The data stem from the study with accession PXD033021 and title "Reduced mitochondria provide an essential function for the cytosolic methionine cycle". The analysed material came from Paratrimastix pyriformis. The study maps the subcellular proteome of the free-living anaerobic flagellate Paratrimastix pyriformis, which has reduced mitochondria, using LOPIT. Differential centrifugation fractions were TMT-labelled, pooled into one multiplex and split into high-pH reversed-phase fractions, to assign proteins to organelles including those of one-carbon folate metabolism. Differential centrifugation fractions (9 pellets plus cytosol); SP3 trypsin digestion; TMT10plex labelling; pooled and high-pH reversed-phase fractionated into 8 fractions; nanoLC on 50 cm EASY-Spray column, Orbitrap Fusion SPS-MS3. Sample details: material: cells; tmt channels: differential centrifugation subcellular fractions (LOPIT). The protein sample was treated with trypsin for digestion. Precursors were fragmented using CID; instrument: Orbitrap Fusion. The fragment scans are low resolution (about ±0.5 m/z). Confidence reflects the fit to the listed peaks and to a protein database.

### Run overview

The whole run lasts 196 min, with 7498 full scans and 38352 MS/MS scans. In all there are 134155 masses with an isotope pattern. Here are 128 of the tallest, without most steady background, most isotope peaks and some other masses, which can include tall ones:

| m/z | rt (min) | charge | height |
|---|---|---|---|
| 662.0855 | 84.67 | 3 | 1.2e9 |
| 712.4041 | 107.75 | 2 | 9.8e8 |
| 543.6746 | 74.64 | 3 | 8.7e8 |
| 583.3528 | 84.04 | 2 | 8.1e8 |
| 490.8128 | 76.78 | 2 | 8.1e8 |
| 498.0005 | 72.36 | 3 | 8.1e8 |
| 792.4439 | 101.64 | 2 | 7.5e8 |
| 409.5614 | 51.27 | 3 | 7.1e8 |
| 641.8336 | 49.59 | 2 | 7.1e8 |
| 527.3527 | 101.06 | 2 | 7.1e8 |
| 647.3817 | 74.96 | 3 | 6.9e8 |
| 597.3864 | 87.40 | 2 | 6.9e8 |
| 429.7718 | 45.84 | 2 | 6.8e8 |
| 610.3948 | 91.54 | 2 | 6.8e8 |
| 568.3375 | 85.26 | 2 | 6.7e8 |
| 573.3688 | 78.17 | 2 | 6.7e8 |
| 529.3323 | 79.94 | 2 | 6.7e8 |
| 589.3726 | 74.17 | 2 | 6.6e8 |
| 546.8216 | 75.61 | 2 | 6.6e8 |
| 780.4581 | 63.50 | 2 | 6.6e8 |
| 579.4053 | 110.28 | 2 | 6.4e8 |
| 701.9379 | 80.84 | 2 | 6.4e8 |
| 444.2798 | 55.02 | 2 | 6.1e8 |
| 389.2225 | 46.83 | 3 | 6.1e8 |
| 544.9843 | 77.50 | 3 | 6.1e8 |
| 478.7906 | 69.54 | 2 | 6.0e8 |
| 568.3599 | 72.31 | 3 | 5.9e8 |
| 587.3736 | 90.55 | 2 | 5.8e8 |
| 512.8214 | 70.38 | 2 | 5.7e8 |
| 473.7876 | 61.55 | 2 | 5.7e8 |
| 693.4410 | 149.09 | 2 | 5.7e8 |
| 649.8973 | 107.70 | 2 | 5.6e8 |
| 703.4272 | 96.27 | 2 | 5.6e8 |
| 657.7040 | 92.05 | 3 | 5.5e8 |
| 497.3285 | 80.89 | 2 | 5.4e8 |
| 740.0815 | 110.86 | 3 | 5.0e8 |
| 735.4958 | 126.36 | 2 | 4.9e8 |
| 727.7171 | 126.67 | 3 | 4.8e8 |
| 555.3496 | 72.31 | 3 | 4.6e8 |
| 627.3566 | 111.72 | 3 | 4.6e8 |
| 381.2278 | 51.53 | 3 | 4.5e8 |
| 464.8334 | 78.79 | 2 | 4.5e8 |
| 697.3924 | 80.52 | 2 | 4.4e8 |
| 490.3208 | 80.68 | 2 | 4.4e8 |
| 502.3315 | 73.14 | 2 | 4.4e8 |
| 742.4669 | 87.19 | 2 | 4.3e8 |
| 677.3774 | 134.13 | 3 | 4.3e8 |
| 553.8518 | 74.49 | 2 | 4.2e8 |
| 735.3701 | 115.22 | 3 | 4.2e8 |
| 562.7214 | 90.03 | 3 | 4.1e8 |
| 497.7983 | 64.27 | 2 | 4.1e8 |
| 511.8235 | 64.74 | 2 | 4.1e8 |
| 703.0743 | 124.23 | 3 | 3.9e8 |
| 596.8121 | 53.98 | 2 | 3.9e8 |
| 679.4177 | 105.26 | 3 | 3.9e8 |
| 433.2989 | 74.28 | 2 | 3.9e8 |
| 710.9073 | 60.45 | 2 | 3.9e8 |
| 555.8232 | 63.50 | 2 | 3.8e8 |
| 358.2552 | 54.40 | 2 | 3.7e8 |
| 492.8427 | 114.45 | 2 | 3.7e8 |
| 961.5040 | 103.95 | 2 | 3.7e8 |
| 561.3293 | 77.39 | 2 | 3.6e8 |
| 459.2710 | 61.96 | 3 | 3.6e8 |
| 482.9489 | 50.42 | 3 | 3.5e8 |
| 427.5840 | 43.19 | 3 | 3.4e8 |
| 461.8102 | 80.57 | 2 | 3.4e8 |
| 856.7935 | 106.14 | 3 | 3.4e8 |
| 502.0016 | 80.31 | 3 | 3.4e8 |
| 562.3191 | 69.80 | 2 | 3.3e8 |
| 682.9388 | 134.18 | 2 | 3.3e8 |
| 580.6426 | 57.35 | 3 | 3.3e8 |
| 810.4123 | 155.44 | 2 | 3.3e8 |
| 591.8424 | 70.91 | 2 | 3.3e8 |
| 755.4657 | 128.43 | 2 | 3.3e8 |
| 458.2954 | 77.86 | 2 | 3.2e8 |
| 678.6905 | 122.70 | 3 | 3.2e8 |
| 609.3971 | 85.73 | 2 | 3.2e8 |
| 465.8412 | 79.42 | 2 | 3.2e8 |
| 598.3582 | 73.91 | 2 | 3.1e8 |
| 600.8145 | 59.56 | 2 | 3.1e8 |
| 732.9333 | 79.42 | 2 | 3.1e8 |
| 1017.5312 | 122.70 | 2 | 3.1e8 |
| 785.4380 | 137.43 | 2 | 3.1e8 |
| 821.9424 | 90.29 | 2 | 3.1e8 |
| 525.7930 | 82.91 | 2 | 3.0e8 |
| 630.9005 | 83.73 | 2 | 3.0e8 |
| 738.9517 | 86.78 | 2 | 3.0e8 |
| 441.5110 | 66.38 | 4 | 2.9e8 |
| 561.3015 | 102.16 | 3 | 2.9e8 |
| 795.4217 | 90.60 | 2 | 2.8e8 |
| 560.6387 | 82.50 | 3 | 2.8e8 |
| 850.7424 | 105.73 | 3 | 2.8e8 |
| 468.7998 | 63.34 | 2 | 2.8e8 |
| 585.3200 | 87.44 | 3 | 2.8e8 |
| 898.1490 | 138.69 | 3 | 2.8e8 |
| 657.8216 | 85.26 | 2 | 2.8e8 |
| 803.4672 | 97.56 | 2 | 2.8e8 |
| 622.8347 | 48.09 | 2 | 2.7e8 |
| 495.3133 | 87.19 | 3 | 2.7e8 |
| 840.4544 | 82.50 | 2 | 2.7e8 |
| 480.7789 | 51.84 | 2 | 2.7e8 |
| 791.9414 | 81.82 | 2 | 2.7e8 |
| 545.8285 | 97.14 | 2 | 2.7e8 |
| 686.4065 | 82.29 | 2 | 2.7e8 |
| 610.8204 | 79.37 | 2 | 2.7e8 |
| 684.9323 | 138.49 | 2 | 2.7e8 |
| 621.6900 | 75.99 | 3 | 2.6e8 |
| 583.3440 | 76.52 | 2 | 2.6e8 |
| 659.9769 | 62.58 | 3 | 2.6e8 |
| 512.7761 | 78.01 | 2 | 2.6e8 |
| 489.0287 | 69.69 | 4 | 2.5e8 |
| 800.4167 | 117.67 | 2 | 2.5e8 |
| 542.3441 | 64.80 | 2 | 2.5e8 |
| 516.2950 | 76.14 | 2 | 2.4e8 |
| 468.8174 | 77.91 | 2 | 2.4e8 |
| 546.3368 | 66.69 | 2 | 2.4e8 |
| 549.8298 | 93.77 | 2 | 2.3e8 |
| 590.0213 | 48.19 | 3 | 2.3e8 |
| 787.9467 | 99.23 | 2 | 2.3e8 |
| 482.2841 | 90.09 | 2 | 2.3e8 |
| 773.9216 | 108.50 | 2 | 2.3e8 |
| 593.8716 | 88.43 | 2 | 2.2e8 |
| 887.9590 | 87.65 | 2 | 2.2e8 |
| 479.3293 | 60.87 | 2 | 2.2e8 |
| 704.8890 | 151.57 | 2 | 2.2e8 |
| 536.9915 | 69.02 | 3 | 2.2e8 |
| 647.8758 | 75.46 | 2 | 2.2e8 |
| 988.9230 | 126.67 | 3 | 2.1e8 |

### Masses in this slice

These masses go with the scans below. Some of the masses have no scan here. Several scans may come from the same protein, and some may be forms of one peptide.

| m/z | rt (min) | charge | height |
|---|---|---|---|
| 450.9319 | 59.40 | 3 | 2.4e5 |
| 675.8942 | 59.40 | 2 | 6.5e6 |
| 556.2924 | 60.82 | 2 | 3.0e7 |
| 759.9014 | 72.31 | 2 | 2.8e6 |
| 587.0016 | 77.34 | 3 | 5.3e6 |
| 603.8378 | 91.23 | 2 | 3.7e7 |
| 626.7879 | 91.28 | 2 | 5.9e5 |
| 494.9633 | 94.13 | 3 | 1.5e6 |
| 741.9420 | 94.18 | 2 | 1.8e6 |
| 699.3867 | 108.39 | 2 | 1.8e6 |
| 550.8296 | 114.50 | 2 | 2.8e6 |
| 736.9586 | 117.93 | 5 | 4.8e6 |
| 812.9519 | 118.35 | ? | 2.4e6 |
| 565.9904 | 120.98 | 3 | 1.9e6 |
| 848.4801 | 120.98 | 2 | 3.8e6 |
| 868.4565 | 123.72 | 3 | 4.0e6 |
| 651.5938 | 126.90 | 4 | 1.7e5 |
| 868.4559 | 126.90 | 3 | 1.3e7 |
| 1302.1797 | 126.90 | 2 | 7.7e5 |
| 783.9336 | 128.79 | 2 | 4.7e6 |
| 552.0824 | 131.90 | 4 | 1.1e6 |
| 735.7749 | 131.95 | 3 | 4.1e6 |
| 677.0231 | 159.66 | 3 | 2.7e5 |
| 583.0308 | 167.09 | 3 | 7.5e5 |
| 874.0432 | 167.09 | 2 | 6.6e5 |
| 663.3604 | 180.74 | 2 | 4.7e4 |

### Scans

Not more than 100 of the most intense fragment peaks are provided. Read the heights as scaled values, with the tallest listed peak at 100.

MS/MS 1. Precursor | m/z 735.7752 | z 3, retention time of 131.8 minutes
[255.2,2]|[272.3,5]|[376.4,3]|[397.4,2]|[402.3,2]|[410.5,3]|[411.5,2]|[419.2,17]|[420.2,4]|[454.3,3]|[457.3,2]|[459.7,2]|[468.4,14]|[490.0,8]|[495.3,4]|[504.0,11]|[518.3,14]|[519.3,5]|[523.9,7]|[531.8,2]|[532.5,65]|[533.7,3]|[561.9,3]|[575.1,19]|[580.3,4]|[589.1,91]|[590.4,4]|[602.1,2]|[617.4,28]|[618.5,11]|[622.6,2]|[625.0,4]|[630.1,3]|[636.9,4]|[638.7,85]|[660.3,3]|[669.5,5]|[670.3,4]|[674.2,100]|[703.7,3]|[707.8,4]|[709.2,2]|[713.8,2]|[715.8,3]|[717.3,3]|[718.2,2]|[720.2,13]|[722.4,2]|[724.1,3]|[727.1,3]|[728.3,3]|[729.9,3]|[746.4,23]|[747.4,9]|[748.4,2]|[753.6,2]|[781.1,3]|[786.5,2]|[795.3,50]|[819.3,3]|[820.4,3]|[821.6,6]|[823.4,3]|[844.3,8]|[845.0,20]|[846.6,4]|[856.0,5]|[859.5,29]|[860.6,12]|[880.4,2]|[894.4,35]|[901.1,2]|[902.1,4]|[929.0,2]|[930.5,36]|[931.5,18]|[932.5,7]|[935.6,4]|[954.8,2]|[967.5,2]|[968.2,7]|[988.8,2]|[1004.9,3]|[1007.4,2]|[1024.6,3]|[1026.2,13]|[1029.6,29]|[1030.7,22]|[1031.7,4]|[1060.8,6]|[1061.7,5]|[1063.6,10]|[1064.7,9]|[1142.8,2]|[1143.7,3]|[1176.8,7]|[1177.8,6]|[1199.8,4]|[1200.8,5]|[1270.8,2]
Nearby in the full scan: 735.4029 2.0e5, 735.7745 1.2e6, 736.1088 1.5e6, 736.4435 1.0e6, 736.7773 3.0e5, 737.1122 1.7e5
Sequences that fit:
  (tmt)-ARPAPVNAGIVALEVVFPR [99%]
Protein: Narbonolide/10-deoxymethynolide synthase PikA1 (PAPYR_8948, A0ABQ8U9J5)
Matched peaks: y3+ at 419.2; y3+ isotope at 420.2; b2+ at 457.3; b7++ at 468.4; b8++ at 504.0; y4+ at 518.3; y4+ isotope at 519.3; b9++ at 532.5; b10++ at 589.1; y5+ at 617.4; y5+ isotope at 618.5; b11++ at 638.7; b12++ at 674.2; b5+ at 722.4; y6+ at 746.4; y6+ isotope at 747.4; b14++ at 795.3; b6+ at 821.6; y7+ at 859.5; y7+ isotope at 860.6; b16++ at 894.4; y8+ at 930.5; y8+ isotope at 931.5; b7+ at 935.6; y9+ at 1029.6; y9+ isotope at 1030.7; b9+ at 1063.6; y10+ at 1142.8; b10+ at 1176.8; b10+ isotope at 1177.8; y11+ at 1199.8; y12+ at 1270.8

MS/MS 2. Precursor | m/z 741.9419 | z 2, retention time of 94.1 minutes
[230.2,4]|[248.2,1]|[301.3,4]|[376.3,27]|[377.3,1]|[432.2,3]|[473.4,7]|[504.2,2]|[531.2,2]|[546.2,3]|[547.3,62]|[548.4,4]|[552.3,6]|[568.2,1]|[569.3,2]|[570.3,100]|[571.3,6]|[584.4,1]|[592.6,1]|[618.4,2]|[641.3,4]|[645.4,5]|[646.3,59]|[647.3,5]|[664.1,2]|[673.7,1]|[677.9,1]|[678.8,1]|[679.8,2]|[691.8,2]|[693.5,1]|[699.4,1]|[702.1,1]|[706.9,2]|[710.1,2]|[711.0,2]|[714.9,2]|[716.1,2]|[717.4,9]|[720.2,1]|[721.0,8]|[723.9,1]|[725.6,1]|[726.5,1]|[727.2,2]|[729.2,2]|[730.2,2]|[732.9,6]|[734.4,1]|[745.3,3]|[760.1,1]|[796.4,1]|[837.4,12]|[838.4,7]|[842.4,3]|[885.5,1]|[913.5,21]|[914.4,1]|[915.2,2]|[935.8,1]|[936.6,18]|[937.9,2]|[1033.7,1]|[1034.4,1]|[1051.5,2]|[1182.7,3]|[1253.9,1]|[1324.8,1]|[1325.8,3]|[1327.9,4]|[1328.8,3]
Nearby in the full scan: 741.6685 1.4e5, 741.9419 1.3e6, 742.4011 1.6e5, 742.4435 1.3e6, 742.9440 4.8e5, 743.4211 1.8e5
Sequences that fit:
  (tmt)-AMDVVPAPPK(tmt) [99%]
Protein: Narbonolide/10-deoxymethynolide synthase PikA1 (PAPYR_8948, A0ABQ8U9J5)
Matched peaks: b1+ at 301.3; y1+ at 376.3; y1+ isotope at 377.3; b2+ at 432.2; y2+ at 473.4; b3+ at 547.3; b3+ isotope at 548.4; y3-H2O+ at 552.3; y3+ at 570.3; y3+ isotope at 571.3; y4+ at 641.3; b4+ at 646.3; b4+ isotope at 647.3; a5+ at 717.4; p-H2O++ at 732.9; b5+ at 745.3; y6+ at 837.4; y6+ isotope at 838.4; b6+ at 842.4; b7+ at 913.5; b7+ isotope at 914.4; y7+ at 936.6; y8+ at 1051.5; y9+ at 1182.7

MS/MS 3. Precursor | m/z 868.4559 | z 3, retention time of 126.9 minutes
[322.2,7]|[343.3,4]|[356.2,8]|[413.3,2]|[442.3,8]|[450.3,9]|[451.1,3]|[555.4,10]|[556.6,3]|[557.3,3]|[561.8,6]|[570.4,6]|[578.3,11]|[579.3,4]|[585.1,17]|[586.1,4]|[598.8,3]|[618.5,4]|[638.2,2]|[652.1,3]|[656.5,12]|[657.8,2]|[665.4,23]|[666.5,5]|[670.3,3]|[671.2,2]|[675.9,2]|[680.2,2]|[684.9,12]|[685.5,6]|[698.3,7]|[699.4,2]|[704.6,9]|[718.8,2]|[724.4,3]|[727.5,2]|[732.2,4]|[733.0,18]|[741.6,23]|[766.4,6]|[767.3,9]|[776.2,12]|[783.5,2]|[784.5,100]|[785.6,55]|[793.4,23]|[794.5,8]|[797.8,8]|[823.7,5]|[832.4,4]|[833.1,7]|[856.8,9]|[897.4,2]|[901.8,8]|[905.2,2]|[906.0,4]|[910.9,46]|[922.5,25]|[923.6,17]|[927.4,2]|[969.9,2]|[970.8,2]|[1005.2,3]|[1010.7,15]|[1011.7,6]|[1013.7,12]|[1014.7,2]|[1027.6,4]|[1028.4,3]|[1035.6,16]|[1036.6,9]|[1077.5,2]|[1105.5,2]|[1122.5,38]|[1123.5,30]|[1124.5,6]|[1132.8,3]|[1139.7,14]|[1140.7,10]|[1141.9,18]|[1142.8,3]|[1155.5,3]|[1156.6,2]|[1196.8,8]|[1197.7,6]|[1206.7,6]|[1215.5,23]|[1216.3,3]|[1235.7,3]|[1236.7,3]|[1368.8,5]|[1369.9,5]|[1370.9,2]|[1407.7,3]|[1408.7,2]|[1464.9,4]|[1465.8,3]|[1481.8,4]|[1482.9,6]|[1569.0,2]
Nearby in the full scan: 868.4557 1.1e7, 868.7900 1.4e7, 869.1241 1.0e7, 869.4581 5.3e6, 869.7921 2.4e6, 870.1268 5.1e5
Sequences that fit:
  (tmt)-LVLTQPEEGN(deam)GLSLEQSQQFR [95%]
Protein: Narbonolide/10-deoxymethynolide synthase PikA1 (PAPYR_8948, A0ABQ8U9J5)
Matched peaks: y2+ at 322.2; b1+ at 343.3; b2+ at 442.3; y3+ at 450.3; y3+ isotope at 451.1; b3+ at 555.4; y9++ at 561.8; y4+ at 578.3; y4+ isotope at 579.3; y10++ at 618.5; b4+ at 656.5; y5+ at 665.4; y5+ isotope at 666.5; b11-H2O++ at 675.9; b11++ at 684.9; y12++ at 704.6; y13++ at 733.0; b12++ at 741.6; b13-H2O++ at 776.2; b5+ at 784.5; b5+ isotope at 785.6; y6+ at 793.4; y6+ isotope at 794.5; b15++ at 906.0; y16++ at 910.9; y7+ at 922.5; y7+ isotope at 923.6; b7+ at 1010.7; b7+ isotope at 1011.7; b17++ at 1013.7; y8+ at 1035.6; y8+ isotope at 1036.6; y9+ at 1122.5; y9+ isotope at 1123.5; b8+ at 1139.7; b8+ isotope at 1140.7; b19++ at 1141.9; b9+ at 1196.8; b9+ isotope at 1197.7; b20++ at 1215.5; y10+ at 1235.7; b11+ at 1368.8; b11+ isotope at 1369.9; y12+ at 1407.7; y12+ isotope at 1408.7; b12+ at 1481.8

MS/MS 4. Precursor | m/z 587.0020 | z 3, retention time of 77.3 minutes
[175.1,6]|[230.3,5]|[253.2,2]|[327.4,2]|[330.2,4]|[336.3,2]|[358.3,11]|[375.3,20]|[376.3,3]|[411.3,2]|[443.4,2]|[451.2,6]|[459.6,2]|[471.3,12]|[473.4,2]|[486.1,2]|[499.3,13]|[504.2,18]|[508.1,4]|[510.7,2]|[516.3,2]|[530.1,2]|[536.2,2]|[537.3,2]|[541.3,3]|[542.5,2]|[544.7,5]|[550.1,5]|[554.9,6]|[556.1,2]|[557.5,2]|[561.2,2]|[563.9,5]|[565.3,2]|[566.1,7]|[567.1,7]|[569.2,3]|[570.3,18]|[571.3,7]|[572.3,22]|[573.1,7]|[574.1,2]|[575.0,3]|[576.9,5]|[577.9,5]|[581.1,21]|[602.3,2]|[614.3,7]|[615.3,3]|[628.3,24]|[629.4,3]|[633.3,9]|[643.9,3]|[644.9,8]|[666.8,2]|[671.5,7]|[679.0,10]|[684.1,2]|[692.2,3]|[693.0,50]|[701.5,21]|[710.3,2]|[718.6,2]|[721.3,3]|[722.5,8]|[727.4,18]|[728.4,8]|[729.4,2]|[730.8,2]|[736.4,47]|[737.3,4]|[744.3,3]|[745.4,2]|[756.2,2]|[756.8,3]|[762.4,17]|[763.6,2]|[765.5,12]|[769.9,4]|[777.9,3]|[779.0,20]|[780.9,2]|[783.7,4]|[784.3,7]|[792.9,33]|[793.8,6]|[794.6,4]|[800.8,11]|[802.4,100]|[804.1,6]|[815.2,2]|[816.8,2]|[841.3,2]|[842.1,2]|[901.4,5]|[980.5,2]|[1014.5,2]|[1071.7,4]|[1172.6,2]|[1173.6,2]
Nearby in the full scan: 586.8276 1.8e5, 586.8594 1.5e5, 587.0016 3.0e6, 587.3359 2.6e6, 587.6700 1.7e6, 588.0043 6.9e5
Sequences that fit:
  (tmt)-QLVTGLREEESLR [99%]
Protein: Narbonolide/10-deoxymethynolide synthase PikA1 (PAPYR_8948, A0ABQ8U9J5)
Matched peaks: y1+ at 175.1; a1+ at 330.2; b1+ at 358.3; y3+ at 375.3; y3+ isotope at 376.3; b2+ at 471.3; b7++ at 499.3; y4+ at 504.2; y8++ at 516.3; b8++ at 563.9; b3+ at 570.3; b3+ isotope at 571.3; p-H2O+++ at 581.1; b9++ at 628.3; y5+ at 633.3; y11++ at 644.9; b4+ at 671.5; b10++ at 693.0; y12++ at 701.5; b11-H2O++ at 727.4; b11++ at 736.4; y6-H2O+ at 744.3; y6-H2O+ isotope at 745.4; y6+ at 762.4; b12++ at 792.9; y10-NH3+ at 1172.6; y10-NH3+ isotope at 1173.6

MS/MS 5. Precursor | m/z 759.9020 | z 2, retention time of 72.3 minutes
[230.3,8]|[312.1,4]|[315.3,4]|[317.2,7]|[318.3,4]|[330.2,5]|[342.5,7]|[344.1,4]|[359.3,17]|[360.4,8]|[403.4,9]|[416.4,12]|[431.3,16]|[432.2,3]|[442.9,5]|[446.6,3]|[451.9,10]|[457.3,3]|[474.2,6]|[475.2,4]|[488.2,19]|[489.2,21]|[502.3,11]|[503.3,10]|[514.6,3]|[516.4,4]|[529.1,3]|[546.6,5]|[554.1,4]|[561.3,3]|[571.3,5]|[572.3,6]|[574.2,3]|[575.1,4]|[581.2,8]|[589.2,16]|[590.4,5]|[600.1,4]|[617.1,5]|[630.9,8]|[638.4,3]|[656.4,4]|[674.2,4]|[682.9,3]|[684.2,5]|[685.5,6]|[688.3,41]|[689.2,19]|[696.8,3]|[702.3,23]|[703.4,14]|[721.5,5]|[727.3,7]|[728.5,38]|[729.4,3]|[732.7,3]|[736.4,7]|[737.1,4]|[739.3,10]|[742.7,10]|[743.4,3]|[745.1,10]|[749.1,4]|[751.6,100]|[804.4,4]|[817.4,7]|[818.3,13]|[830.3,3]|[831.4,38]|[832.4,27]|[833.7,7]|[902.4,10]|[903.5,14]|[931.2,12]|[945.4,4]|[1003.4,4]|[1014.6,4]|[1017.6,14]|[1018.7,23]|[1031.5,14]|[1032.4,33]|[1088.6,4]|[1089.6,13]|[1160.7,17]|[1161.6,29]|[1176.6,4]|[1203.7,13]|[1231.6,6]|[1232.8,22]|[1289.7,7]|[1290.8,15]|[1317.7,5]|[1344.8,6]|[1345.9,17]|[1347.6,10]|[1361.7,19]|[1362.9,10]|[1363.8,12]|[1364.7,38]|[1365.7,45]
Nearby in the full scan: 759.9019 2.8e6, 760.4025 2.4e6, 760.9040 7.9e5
Sequences that fit:
  (tmt)-SNASIEAEEALR [99%]
Protein: Narbonolide/10-deoxymethynolide synthase PikA1 (PAPYR_8948, A0ABQ8U9J5)
Matched peaks: b1+ at 317.2; y3+ at 359.3; a2+ at 403.4; b2+ at 431.3; b2+ isotope at 432.2; a3+ at 474.2; y4+ at 488.2; b3+ at 502.3; a4+ at 561.3; b4-H2O+ at 571.3; b4-NH3+ at 572.3; b4+ at 589.2; b4+ isotope at 590.4; b5-H2O+ at 684.2; b5-NH3+ at 685.5; y6+ at 688.3; y6+ isotope at 689.2; b5+ at 702.3; y7+ at 817.4; b6+ at 831.4; b7+ at 902.4; b8-NH3+ at 1014.6; y9+ at 1017.6; b8+ at 1031.5; y10+ at 1088.6; b9+ at 1160.7; b10+ at 1231.6; b11+ at 1344.8

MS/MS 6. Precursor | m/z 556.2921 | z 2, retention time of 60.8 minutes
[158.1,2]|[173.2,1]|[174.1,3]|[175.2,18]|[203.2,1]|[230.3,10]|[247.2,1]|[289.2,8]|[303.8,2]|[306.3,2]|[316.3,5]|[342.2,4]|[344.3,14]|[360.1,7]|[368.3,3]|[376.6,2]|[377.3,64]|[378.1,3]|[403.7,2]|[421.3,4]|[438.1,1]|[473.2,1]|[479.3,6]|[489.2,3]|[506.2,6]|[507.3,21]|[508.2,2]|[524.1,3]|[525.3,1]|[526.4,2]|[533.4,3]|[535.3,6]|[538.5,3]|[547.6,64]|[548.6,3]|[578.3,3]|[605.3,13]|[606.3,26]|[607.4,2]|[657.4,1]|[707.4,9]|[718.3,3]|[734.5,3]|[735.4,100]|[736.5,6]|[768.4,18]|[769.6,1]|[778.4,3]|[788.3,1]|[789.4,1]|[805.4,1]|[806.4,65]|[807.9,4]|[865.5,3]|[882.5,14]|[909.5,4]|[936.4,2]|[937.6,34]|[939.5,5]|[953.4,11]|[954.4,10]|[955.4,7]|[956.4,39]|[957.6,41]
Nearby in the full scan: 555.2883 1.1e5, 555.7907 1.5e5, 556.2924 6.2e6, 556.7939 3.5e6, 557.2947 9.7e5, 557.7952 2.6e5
Sequences that fit:
  (tmt)-NYVEAMR [99%]
Protein: Narbonolide/10-deoxymethynolide synthase PikA1 (PAPYR_8948, A0ABQ8U9J5)
Matched peaks: y1+ at 175.2; y2-NH3+ at 289.2; y2+ at 306.3; a1+ at 316.3; b1+ at 344.3; y3-NH3+ at 360.1; y3+ at 377.3; y3+ isotope at 378.1; a2+ at 479.3; y4+ at 506.2; b2+ at 507.3; b2+ isotope at 508.2; p-H2O++ at 547.6; a3+ at 578.3; y5+ at 605.3; b3+ at 606.3; b3+ isotope at 607.4; a4+ at 707.4; b4-NH3+ at 718.3; b4+ at 735.4; b4+ isotope at 736.5; y6+ at 768.4; a5+ at 778.4; b5+ at 806.4; a6+ at 909.5; b6+ at 937.6

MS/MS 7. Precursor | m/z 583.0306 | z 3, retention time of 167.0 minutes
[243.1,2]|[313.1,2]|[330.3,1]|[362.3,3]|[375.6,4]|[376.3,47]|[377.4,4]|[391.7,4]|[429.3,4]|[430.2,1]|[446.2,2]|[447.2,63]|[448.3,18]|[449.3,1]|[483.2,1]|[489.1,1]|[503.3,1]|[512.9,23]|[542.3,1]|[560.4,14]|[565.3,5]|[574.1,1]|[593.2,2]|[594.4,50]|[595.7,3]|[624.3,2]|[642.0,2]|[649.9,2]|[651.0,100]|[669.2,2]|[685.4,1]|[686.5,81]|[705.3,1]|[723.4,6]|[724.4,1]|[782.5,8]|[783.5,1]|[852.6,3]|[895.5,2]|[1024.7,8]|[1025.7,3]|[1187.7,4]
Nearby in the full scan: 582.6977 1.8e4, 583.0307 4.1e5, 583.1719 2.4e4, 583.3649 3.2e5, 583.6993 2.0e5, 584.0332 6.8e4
Sequences that fit:
  (tmt)-PTLGAILEYLAK(tmt) [99%]
Protein: Narbonolide/10-deoxymethynolide synthase PikA1 (PAPYR_8948, A0ABQ8U9J5)
Matched peaks: y4++ at 362.3; y1+ at 376.3; y1+ isotope at 377.4; b6++ at 391.7; y2-H2O+ at 429.3; y2-H2O+ isotope at 430.2; y2+ at 447.2; b8++ at 512.9; y3+ at 560.4; b9++ at 594.4; b10++ at 651.0; b11++ at 686.5; y4+ at 723.4; y4+ isotope at 724.4; b6+ at 782.5; b6+ isotope at 783.5; y5+ at 852.6; b7+ at 895.5; b8+ at 1024.7; b8+ isotope at 1025.7; b9+ at 1187.7

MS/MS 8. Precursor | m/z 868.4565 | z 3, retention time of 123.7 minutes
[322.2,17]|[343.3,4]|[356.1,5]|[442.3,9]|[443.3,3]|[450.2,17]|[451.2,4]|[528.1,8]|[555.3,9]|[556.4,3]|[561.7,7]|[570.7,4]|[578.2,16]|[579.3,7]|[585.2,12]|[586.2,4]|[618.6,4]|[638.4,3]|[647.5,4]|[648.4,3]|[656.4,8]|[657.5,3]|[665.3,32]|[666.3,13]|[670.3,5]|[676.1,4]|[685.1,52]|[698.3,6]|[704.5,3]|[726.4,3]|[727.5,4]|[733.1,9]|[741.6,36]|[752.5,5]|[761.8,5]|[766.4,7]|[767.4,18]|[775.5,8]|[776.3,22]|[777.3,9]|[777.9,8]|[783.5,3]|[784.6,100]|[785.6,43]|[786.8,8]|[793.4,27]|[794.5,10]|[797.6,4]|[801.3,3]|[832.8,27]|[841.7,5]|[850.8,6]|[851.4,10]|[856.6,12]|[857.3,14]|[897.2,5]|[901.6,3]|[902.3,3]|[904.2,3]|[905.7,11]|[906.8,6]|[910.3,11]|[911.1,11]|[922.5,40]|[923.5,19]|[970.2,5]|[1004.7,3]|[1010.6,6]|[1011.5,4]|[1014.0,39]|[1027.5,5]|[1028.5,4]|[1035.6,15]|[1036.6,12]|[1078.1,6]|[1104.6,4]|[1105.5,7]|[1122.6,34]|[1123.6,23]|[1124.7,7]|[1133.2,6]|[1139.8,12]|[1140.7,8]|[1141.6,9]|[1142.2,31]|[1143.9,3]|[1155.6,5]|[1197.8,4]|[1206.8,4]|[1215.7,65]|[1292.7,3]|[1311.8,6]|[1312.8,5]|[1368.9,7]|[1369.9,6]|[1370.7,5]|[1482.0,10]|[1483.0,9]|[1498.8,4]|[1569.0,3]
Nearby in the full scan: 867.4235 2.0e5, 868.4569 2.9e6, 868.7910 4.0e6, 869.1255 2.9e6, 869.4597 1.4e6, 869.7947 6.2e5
Same precursor as scan 3, but 3 min earlier. The peaks in common include that scan's y5+, y6+, y7+, y8+, y9+, y10++, y12++ and y13++.
Sequences that fit:
  (tmt)-LVLTQPEEGN(deam)GLSLEQSQQFR [75%]
  (tmt)-LVLTQ(deam)PEEGNGLSLEQSQQFR [10%]
  other [15%]
Same sequence; the site is what is uncertain.
Protein: Narbonolide/10-deoxymethynolide synthase PikA1 (PAPYR_8948, A0ABQ8U9J5)
Matched peaks (top candidate): y2+ at 322.2; b1+ at 343.3; b2+ at 442.3; b2+ isotope at 443.3; y3+ at 450.2; y3+ isotope at 451.2; b3+ at 555.3; b3+ isotope at 556.4; y4+ at 578.2; y4+ isotope at 579.3; y10++ at 618.6; b4+ at 656.4; b4+ isotope at 657.5; y5+ at 665.3; y5+ isotope at 666.3; b11++ at 685.1; y12++ at 704.5; y13++ at 733.1; b12++ at 741.6; b5-NH3+ at 767.4; y6-H2O+ at 775.5; b5+ at 784.6; b5+ isotope at 785.6; y6+ at 793.4; y6+ isotope at 794.5; y14++ at 797.6; b14-H2O++ at 832.8; b14++ at 841.7; y16++ at 910.3; y7+ at 922.5; y7+ isotope at 923.5; b16++ at 970.2; b7+ at 1010.6; b7+ isotope at 1011.5; b17++ at 1014.0; y8+ at 1035.6; y8+ isotope at 1036.6; y9-H2O+ at 1104.6; y9-NH3+ at 1105.5; y9+ at 1122.6; y9+ isotope at 1123.6; b8+ at 1139.8; b8+ isotope at 1140.7; b19++ at 1141.6; y11+ at 1292.7; b10+ at 1311.8; b10+ isotope at 1312.8; b11+ at 1368.9; b11+ isotope at 1369.9; b12+ at 1482.0; b12+ isotope at 1483.0; b13+ at 1569.0

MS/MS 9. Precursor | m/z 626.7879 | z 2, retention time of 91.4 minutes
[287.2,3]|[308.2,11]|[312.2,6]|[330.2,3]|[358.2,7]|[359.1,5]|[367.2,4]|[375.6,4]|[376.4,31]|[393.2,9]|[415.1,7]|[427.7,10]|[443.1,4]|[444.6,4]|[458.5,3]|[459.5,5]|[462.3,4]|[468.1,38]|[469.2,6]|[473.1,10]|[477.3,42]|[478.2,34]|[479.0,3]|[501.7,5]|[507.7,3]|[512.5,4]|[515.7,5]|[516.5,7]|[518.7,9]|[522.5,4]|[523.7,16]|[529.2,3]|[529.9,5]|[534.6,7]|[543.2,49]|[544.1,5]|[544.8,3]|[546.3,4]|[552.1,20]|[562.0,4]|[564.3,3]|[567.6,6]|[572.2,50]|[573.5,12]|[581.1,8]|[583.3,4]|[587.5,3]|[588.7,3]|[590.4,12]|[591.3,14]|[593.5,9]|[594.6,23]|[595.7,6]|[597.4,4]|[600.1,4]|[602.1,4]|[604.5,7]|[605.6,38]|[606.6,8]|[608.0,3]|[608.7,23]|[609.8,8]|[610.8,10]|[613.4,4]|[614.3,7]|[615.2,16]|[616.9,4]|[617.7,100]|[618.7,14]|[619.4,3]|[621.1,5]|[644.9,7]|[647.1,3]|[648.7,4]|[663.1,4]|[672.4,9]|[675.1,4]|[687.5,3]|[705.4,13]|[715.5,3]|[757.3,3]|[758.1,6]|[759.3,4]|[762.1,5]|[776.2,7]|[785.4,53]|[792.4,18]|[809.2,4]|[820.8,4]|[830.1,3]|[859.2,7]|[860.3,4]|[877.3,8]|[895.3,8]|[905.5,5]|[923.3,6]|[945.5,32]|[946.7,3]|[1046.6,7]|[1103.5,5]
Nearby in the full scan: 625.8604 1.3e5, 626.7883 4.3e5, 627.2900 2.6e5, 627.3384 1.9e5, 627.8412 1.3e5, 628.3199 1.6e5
Sequences that fit:
  (tmt)-GAGPC(cam)LC(cam)TGM [99%]
Protein: Narbonolide/10-deoxymethynolide synthase PikA1 (PAPYR_8948, A0ABQ8U9J5)
Matched peaks: b1+ at 287.2; y3+ at 308.2; a2+ at 330.2; b2+ at 358.2; b3+ at 415.1; y4+ at 468.1; y4+ isotope at 469.2; y5+ at 581.1; p-H2O++ at 617.7; b5+ at 672.4; b6+ at 785.4; y8+ at 895.3; b7+ at 945.5; b7+ isotope at 946.7; b8+ at 1046.6; b9+ at 1103.5

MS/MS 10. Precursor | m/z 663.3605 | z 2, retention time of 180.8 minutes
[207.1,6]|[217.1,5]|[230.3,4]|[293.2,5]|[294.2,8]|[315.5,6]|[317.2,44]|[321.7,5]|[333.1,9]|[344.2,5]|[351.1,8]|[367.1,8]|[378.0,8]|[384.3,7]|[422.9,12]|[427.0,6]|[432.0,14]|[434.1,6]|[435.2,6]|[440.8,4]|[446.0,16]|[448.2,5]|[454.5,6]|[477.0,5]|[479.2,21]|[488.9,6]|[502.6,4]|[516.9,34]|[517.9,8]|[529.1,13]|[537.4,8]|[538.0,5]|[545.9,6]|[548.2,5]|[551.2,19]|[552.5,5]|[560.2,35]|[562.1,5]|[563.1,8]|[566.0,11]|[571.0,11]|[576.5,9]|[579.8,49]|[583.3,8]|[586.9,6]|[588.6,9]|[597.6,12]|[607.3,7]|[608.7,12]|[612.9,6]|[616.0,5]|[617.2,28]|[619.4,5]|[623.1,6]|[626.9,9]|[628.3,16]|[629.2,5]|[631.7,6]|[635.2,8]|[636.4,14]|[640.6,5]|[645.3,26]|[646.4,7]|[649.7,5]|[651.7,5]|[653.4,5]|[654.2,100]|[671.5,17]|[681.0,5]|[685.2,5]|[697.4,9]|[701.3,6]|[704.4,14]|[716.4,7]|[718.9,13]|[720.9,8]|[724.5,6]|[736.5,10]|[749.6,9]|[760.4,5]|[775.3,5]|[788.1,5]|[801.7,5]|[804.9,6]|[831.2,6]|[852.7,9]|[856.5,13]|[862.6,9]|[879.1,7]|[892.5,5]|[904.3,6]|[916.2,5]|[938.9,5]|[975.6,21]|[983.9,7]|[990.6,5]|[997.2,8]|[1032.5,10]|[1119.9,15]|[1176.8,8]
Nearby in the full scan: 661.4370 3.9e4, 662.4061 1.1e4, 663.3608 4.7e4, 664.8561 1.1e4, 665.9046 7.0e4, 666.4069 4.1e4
Sequences that fit:
  (tmt)-IWVFSLGSGM [99%]
Protein: Narbonolide/10-deoxymethynolide synthase PikA1 (PAPYR_8948, A0ABQ8U9J5)
Matched peaks: y2+ at 207.1; y3+ at 294.2; y4-H2O+ at 333.1; y4+ at 351.1; y6+ at 551.2; b3+ at 628.3; b3+ isotope at 629.2; p-H2O++ at 654.2; b4+ at 775.3; b5+ at 862.6; b6+ at 975.6; b7+ at 1032.5

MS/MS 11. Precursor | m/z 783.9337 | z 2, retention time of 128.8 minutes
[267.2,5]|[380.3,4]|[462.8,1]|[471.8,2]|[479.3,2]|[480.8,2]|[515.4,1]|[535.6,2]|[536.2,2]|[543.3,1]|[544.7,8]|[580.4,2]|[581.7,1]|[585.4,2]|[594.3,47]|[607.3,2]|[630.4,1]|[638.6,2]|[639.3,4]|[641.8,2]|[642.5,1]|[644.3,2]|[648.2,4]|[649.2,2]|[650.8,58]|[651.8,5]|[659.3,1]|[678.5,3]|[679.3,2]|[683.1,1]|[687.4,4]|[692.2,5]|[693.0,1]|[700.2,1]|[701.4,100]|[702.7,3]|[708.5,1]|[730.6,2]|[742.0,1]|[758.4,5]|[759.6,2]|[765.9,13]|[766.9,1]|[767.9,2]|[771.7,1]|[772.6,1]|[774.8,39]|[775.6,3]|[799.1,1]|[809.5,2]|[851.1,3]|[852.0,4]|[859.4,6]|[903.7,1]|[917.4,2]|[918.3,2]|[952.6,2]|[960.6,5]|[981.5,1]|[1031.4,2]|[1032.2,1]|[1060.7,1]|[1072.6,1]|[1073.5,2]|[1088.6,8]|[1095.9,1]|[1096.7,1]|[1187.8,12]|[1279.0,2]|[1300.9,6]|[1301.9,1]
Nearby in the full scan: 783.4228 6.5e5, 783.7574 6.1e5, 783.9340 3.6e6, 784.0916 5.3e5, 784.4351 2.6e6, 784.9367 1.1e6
Sequences that fit:
  (tmt)-VQETATTQVLTF [99%]
Protein: Narbonolide/10-deoxymethynolide synthase PikA1 (PAPYR_8948, A0ABQ8U9J5)
Matched peaks: y2+ at 267.2; y3+ at 380.3; y5+ at 607.3; b4+ at 687.4; b5+ at 758.4; b5+ isotope at 759.6; p-H2O++ at 774.8; b6+ at 859.4; b7+ at 960.6; b8+ at 1088.6; b9+ at 1187.8; b10+ at 1300.9; b10+ isotope at 1301.9

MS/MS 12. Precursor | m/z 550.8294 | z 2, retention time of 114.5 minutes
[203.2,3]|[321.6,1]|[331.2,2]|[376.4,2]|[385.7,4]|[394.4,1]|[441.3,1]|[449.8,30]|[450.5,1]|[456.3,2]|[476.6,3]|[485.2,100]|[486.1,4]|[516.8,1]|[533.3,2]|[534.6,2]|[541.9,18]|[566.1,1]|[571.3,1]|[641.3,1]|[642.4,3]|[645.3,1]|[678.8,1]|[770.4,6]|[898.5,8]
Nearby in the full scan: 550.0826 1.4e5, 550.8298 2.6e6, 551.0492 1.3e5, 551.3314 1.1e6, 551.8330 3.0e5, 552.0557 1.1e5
Sequences that fit:
  (tmt)-IIDAQQAL [99%]
Protein: Narbonolide/10-deoxymethynolide synthase PikA1 (PAPYR_8948, A0ABQ8U9J5)
Matched peaks: y2+ at 203.2; y3+ at 331.2; p-H2O++ at 541.9; b4+ at 642.4; b5+ at 770.4; b6+ at 898.5

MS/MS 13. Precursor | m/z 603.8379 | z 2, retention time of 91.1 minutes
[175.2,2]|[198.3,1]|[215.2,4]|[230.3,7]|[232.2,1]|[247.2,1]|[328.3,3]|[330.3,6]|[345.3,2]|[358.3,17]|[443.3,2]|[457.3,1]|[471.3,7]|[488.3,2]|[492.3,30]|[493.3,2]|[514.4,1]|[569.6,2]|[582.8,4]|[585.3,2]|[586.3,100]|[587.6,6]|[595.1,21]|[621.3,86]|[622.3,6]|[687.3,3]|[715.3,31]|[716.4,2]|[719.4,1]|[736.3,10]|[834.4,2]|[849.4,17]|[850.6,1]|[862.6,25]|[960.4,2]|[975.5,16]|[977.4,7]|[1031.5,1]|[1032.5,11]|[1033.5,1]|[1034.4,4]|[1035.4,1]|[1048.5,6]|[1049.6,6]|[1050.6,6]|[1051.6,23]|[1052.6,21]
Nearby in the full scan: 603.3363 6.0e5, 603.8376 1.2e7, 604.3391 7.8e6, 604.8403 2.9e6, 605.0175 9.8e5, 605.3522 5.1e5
Sequences that fit:
  (tmt)-QIDEFIGR [99%]
Protein: Narbonolide/10-deoxymethynolide synthase PikA1 (PAPYR_8948, A0ABQ8U9J5)
Matched peaks: y1+ at 175.2; y2-NH3+ at 215.2; y3-NH3+ at 328.3; a1+ at 330.3; b1+ at 358.3; a2+ at 443.3; b2+ at 471.3; y4+ at 492.3; y4+ isotope at 493.3; b3+ at 586.3; p-H2O++ at 595.1; y5+ at 621.3; y5+ isotope at 622.3; a4+ at 687.3; b4+ at 715.3; b4+ isotope at 716.4; y6+ at 736.3; y7+ at 849.4; y7+ isotope at 850.6; b5+ at 862.6; b6+ at 975.5; b7+ at 1032.5; b7+ isotope at 1033.5

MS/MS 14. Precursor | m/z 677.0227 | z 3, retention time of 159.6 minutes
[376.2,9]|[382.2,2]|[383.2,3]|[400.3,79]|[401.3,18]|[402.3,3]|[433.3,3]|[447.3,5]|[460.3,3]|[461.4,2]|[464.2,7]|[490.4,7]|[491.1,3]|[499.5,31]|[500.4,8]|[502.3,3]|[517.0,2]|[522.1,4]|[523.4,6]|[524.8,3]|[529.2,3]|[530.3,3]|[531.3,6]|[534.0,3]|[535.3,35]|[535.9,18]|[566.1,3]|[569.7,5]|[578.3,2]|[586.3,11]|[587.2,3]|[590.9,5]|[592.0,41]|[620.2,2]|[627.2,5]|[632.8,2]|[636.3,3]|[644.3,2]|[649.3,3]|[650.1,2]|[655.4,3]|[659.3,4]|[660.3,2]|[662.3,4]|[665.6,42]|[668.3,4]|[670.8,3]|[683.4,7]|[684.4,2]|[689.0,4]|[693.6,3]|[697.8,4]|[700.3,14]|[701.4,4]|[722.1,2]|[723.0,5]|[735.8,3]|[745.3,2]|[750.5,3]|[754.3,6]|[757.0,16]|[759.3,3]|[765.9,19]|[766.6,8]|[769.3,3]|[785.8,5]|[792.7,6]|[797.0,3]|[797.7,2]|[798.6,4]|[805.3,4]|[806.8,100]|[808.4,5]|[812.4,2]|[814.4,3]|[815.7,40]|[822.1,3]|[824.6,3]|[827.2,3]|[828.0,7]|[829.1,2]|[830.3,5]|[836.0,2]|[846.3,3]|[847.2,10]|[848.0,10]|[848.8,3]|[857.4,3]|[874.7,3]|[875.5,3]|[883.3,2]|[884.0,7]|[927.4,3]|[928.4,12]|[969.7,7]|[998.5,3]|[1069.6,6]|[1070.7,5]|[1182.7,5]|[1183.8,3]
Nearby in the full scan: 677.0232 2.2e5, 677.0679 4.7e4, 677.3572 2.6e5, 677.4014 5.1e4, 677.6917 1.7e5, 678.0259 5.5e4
Sequences that fit:
  (tmt)-C(cam)YFNLAALFNSVPGAR [99%]
Protein: Narbonolide/10-deoxymethynolide synthase PikA1 (PAPYR_8948, A0ABQ8U9J5)
Matched peaks: y4+ at 400.3; y4+ isotope at 401.3; y5+ at 499.5; y5+ isotope at 500.4; b2-H2O+ or b7++ at 535.3; y6+ at 586.3; y6+ isotope at 587.2; b8++ at 592.0; y13++ or b9++ at 665.6; y7+ or b3+ at 700.3; b11-H2O++ at 757.0; b11++ at 765.9; b4+ at 814.4; b12++ at 815.7; b5+ at 927.4; b15++ at 928.4; b6+ at 998.5; b7+ at 1069.6; b8+ at 1182.7; b8+ isotope at 1183.8

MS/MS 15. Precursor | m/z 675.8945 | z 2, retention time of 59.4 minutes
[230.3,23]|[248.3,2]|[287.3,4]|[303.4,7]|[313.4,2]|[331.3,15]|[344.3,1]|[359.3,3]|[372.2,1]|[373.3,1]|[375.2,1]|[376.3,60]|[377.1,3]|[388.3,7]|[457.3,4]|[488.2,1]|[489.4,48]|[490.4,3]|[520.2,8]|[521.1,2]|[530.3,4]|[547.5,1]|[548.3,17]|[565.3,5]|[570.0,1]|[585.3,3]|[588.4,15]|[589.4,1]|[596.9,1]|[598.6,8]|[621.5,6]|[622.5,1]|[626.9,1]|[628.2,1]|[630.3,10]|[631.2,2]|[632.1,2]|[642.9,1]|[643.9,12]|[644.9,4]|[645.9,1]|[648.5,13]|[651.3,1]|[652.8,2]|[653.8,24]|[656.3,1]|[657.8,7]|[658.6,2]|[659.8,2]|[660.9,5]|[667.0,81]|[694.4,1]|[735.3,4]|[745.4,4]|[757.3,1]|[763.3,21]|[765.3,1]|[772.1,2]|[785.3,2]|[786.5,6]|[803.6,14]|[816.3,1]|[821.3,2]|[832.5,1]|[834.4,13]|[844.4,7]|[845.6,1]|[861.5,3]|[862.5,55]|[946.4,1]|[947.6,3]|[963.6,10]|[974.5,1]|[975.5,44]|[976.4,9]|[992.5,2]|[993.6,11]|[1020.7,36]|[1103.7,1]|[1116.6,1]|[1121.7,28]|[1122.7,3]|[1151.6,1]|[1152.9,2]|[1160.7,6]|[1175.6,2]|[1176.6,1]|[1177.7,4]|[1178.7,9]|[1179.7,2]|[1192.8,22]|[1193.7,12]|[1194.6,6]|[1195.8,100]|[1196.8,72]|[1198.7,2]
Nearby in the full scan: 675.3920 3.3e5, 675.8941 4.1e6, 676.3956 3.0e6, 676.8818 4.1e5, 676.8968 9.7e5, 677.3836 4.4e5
Sequences that fit:
  (tmt)-TGC(cam)QSVIK(tmt) [99%]
Protein: Narbonolide/10-deoxymethynolide synthase PikA1 (PAPYR_8948, A0ABQ8U9J5)
Matched peaks: a1+ at 303.4; b1+ at 331.3; y1-NH3+ at 359.3; y1+ at 376.3; y1+ isotope at 377.1; b2+ at 388.3; y2+ at 489.4; y2+ isotope at 490.4; a3+ at 520.2; b3-H2O+ at 530.3; b3+ at 548.3; y3+ at 588.4; y3+ isotope at 589.4; p-H2O++ at 667.0; a5+ at 735.3; b5-H2O+ at 745.4; b5+ at 763.3; y5-NH3+ at 786.5; y5+ at 803.6; b6-H2O+ at 844.4; b6-H2O+ isotope at 845.6; b6+ at 862.5; a7+ at 947.6; y6+ at 963.6; b7+ at 975.5; b7+ isotope at 976.4; y7+ at 1020.7

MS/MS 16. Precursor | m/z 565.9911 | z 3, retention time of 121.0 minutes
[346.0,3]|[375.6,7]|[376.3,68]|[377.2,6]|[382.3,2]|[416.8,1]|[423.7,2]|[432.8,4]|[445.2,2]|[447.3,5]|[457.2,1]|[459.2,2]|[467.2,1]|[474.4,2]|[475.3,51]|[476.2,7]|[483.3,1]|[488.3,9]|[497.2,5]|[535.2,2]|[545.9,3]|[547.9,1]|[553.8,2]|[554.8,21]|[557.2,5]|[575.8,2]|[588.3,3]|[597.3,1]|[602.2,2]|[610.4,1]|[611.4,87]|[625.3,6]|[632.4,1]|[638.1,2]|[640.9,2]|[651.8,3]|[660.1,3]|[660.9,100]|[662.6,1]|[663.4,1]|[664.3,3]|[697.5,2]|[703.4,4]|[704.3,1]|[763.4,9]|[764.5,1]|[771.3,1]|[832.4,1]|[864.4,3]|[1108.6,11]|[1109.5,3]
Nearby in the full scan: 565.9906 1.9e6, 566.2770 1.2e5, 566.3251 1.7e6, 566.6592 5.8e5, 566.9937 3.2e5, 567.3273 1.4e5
Sequences that fit:
  (tmt)-SFAEVTEDLVK(tmt) [99%]
Protein: Narbonolide/10-deoxymethynolide synthase PikA1 (PAPYR_8948, A0ABQ8U9J5)
Matched peaks: y1+ at 376.3; y1+ isotope at 377.2; b6-H2O++ at 423.7; b6++ at 432.8; y2+ at 475.3; y2+ isotope at 476.2; b7-H2O++ at 488.3; b7++ at 497.2; b8-H2O++ at 545.9; b8++ at 554.8; y3+ at 588.3; b9++ at 611.4; b10-H2O++ at 651.8; b10++ at 660.9; b4+ at 664.3; y4+ at 703.4; y4+ isotope at 704.3; b5+ at 763.4; b5+ isotope at 764.5; b6+ at 864.4; b8+ at 1108.6; b8+ isotope at 1109.5

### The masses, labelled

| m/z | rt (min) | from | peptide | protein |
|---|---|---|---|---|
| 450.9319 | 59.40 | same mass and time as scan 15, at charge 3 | (tmt)-TGC(cam)QSVIK(tmt) | Narbonolide/10-deoxymethynolide synthase PikA1 (A0ABQ8U9J5) |
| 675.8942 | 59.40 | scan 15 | (tmt)-TGC(cam)QSVIK(tmt) | Narbonolide/10-deoxymethynolide synthase PikA1 (A0ABQ8U9J5) |
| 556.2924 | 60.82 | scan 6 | (tmt)-NYVEAMR | Narbonolide/10-deoxymethynolide synthase PikA1 (A0ABQ8U9J5) |
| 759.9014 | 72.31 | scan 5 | (tmt)-SNASIEAEEALR | Narbonolide/10-deoxymethynolide synthase PikA1 (A0ABQ8U9J5) |
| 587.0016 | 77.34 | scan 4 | (tmt)-QLVTGLREEESLR | Narbonolide/10-deoxymethynolide synthase PikA1 (A0ABQ8U9J5) |
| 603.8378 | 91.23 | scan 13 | (tmt)-QIDEFIGR | Narbonolide/10-deoxymethynolide synthase PikA1 (A0ABQ8U9J5) |
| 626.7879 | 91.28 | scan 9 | (tmt)-GAGPC(cam)LC(cam)TGM | Narbonolide/10-deoxymethynolide synthase PikA1 (A0ABQ8U9J5) |
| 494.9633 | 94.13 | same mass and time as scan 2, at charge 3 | (tmt)-AMDVVPAPPK(tmt) | Narbonolide/10-deoxymethynolide synthase PikA1 (A0ABQ8U9J5) |
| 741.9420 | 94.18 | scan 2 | (tmt)-AMDVVPAPPK(tmt) | Narbonolide/10-deoxymethynolide synthase PikA1 (A0ABQ8U9J5) |
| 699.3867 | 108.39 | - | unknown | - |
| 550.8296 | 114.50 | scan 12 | (tmt)-IIDAQQAL | Narbonolide/10-deoxymethynolide synthase PikA1 (A0ABQ8U9J5) |
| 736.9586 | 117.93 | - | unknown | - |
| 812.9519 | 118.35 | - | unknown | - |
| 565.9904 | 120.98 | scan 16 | (tmt)-SFAEVTEDLVK(tmt) | Narbonolide/10-deoxymethynolide synthase PikA1 (A0ABQ8U9J5) |
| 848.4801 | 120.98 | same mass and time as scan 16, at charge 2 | (tmt)-SFAEVTEDLVK(tmt) | Narbonolide/10-deoxymethynolide synthase PikA1 (A0ABQ8U9J5) |
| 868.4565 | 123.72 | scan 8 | (tmt)-LVLTQPEEGN(deam)GLSLEQSQQFR (site uncertain) | Narbonolide/10-deoxymethynolide synthase PikA1 (A0ABQ8U9J5) |
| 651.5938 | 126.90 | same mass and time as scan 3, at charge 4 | (tmt)-LVLTQPEEGN(deam)GLSLEQSQQFR | Narbonolide/10-deoxymethynolide synthase PikA1 (A0ABQ8U9J5) |
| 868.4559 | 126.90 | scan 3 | (tmt)-LVLTQPEEGN(deam)GLSLEQSQQFR | Narbonolide/10-deoxymethynolide synthase PikA1 (A0ABQ8U9J5) |
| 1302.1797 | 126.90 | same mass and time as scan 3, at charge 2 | (tmt)-LVLTQPEEGN(deam)GLSLEQSQQFR | Narbonolide/10-deoxymethynolide synthase PikA1 (A0ABQ8U9J5) |
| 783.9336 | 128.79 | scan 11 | (tmt)-VQETATTQVLTF | Narbonolide/10-deoxymethynolide synthase PikA1 (A0ABQ8U9J5) |
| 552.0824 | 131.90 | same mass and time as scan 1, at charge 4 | (tmt)-ARPAPVNAGIVALEVVFPR | Narbonolide/10-deoxymethynolide synthase PikA1 (A0ABQ8U9J5) |
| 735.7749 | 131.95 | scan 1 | (tmt)-ARPAPVNAGIVALEVVFPR | Narbonolide/10-deoxymethynolide synthase PikA1 (A0ABQ8U9J5) |
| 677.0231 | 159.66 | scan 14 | (tmt)-C(cam)YFNLAALFNSVPGAR | Narbonolide/10-deoxymethynolide synthase PikA1 (A0ABQ8U9J5) |
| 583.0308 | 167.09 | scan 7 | (tmt)-PTLGAILEYLAK(tmt) | Narbonolide/10-deoxymethynolide synthase PikA1 (A0ABQ8U9J5) |
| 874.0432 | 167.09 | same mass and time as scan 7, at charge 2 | (tmt)-PTLGAILEYLAK(tmt) | Narbonolide/10-deoxymethynolide synthase PikA1 (A0ABQ8U9J5) |
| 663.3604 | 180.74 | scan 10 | (tmt)-IWVFSLGSGM | Narbonolide/10-deoxymethynolide synthase PikA1 (A0ABQ8U9J5) |

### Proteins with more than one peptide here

- Scans 1, 2, 3, 4, 5, 6, 7, 8, 9, 10, 11, 12, 13, 14, 15 and 16: 15 peptides of Narbonolide/10-deoxymethynolide synthase PikA1 (PAPYR_8948, A0ABQ8U9J5). These scans cover residues 6168-6179, 6210-6219, 6231-6241, 6319-6326, 6371-6377, 6411-6444, 6545-6552, 6561-6572, 6697-6715, 6926-6933, 6995-7010, 7019-7028, 7074-7083 and 7222-7233 of its 17079 residues.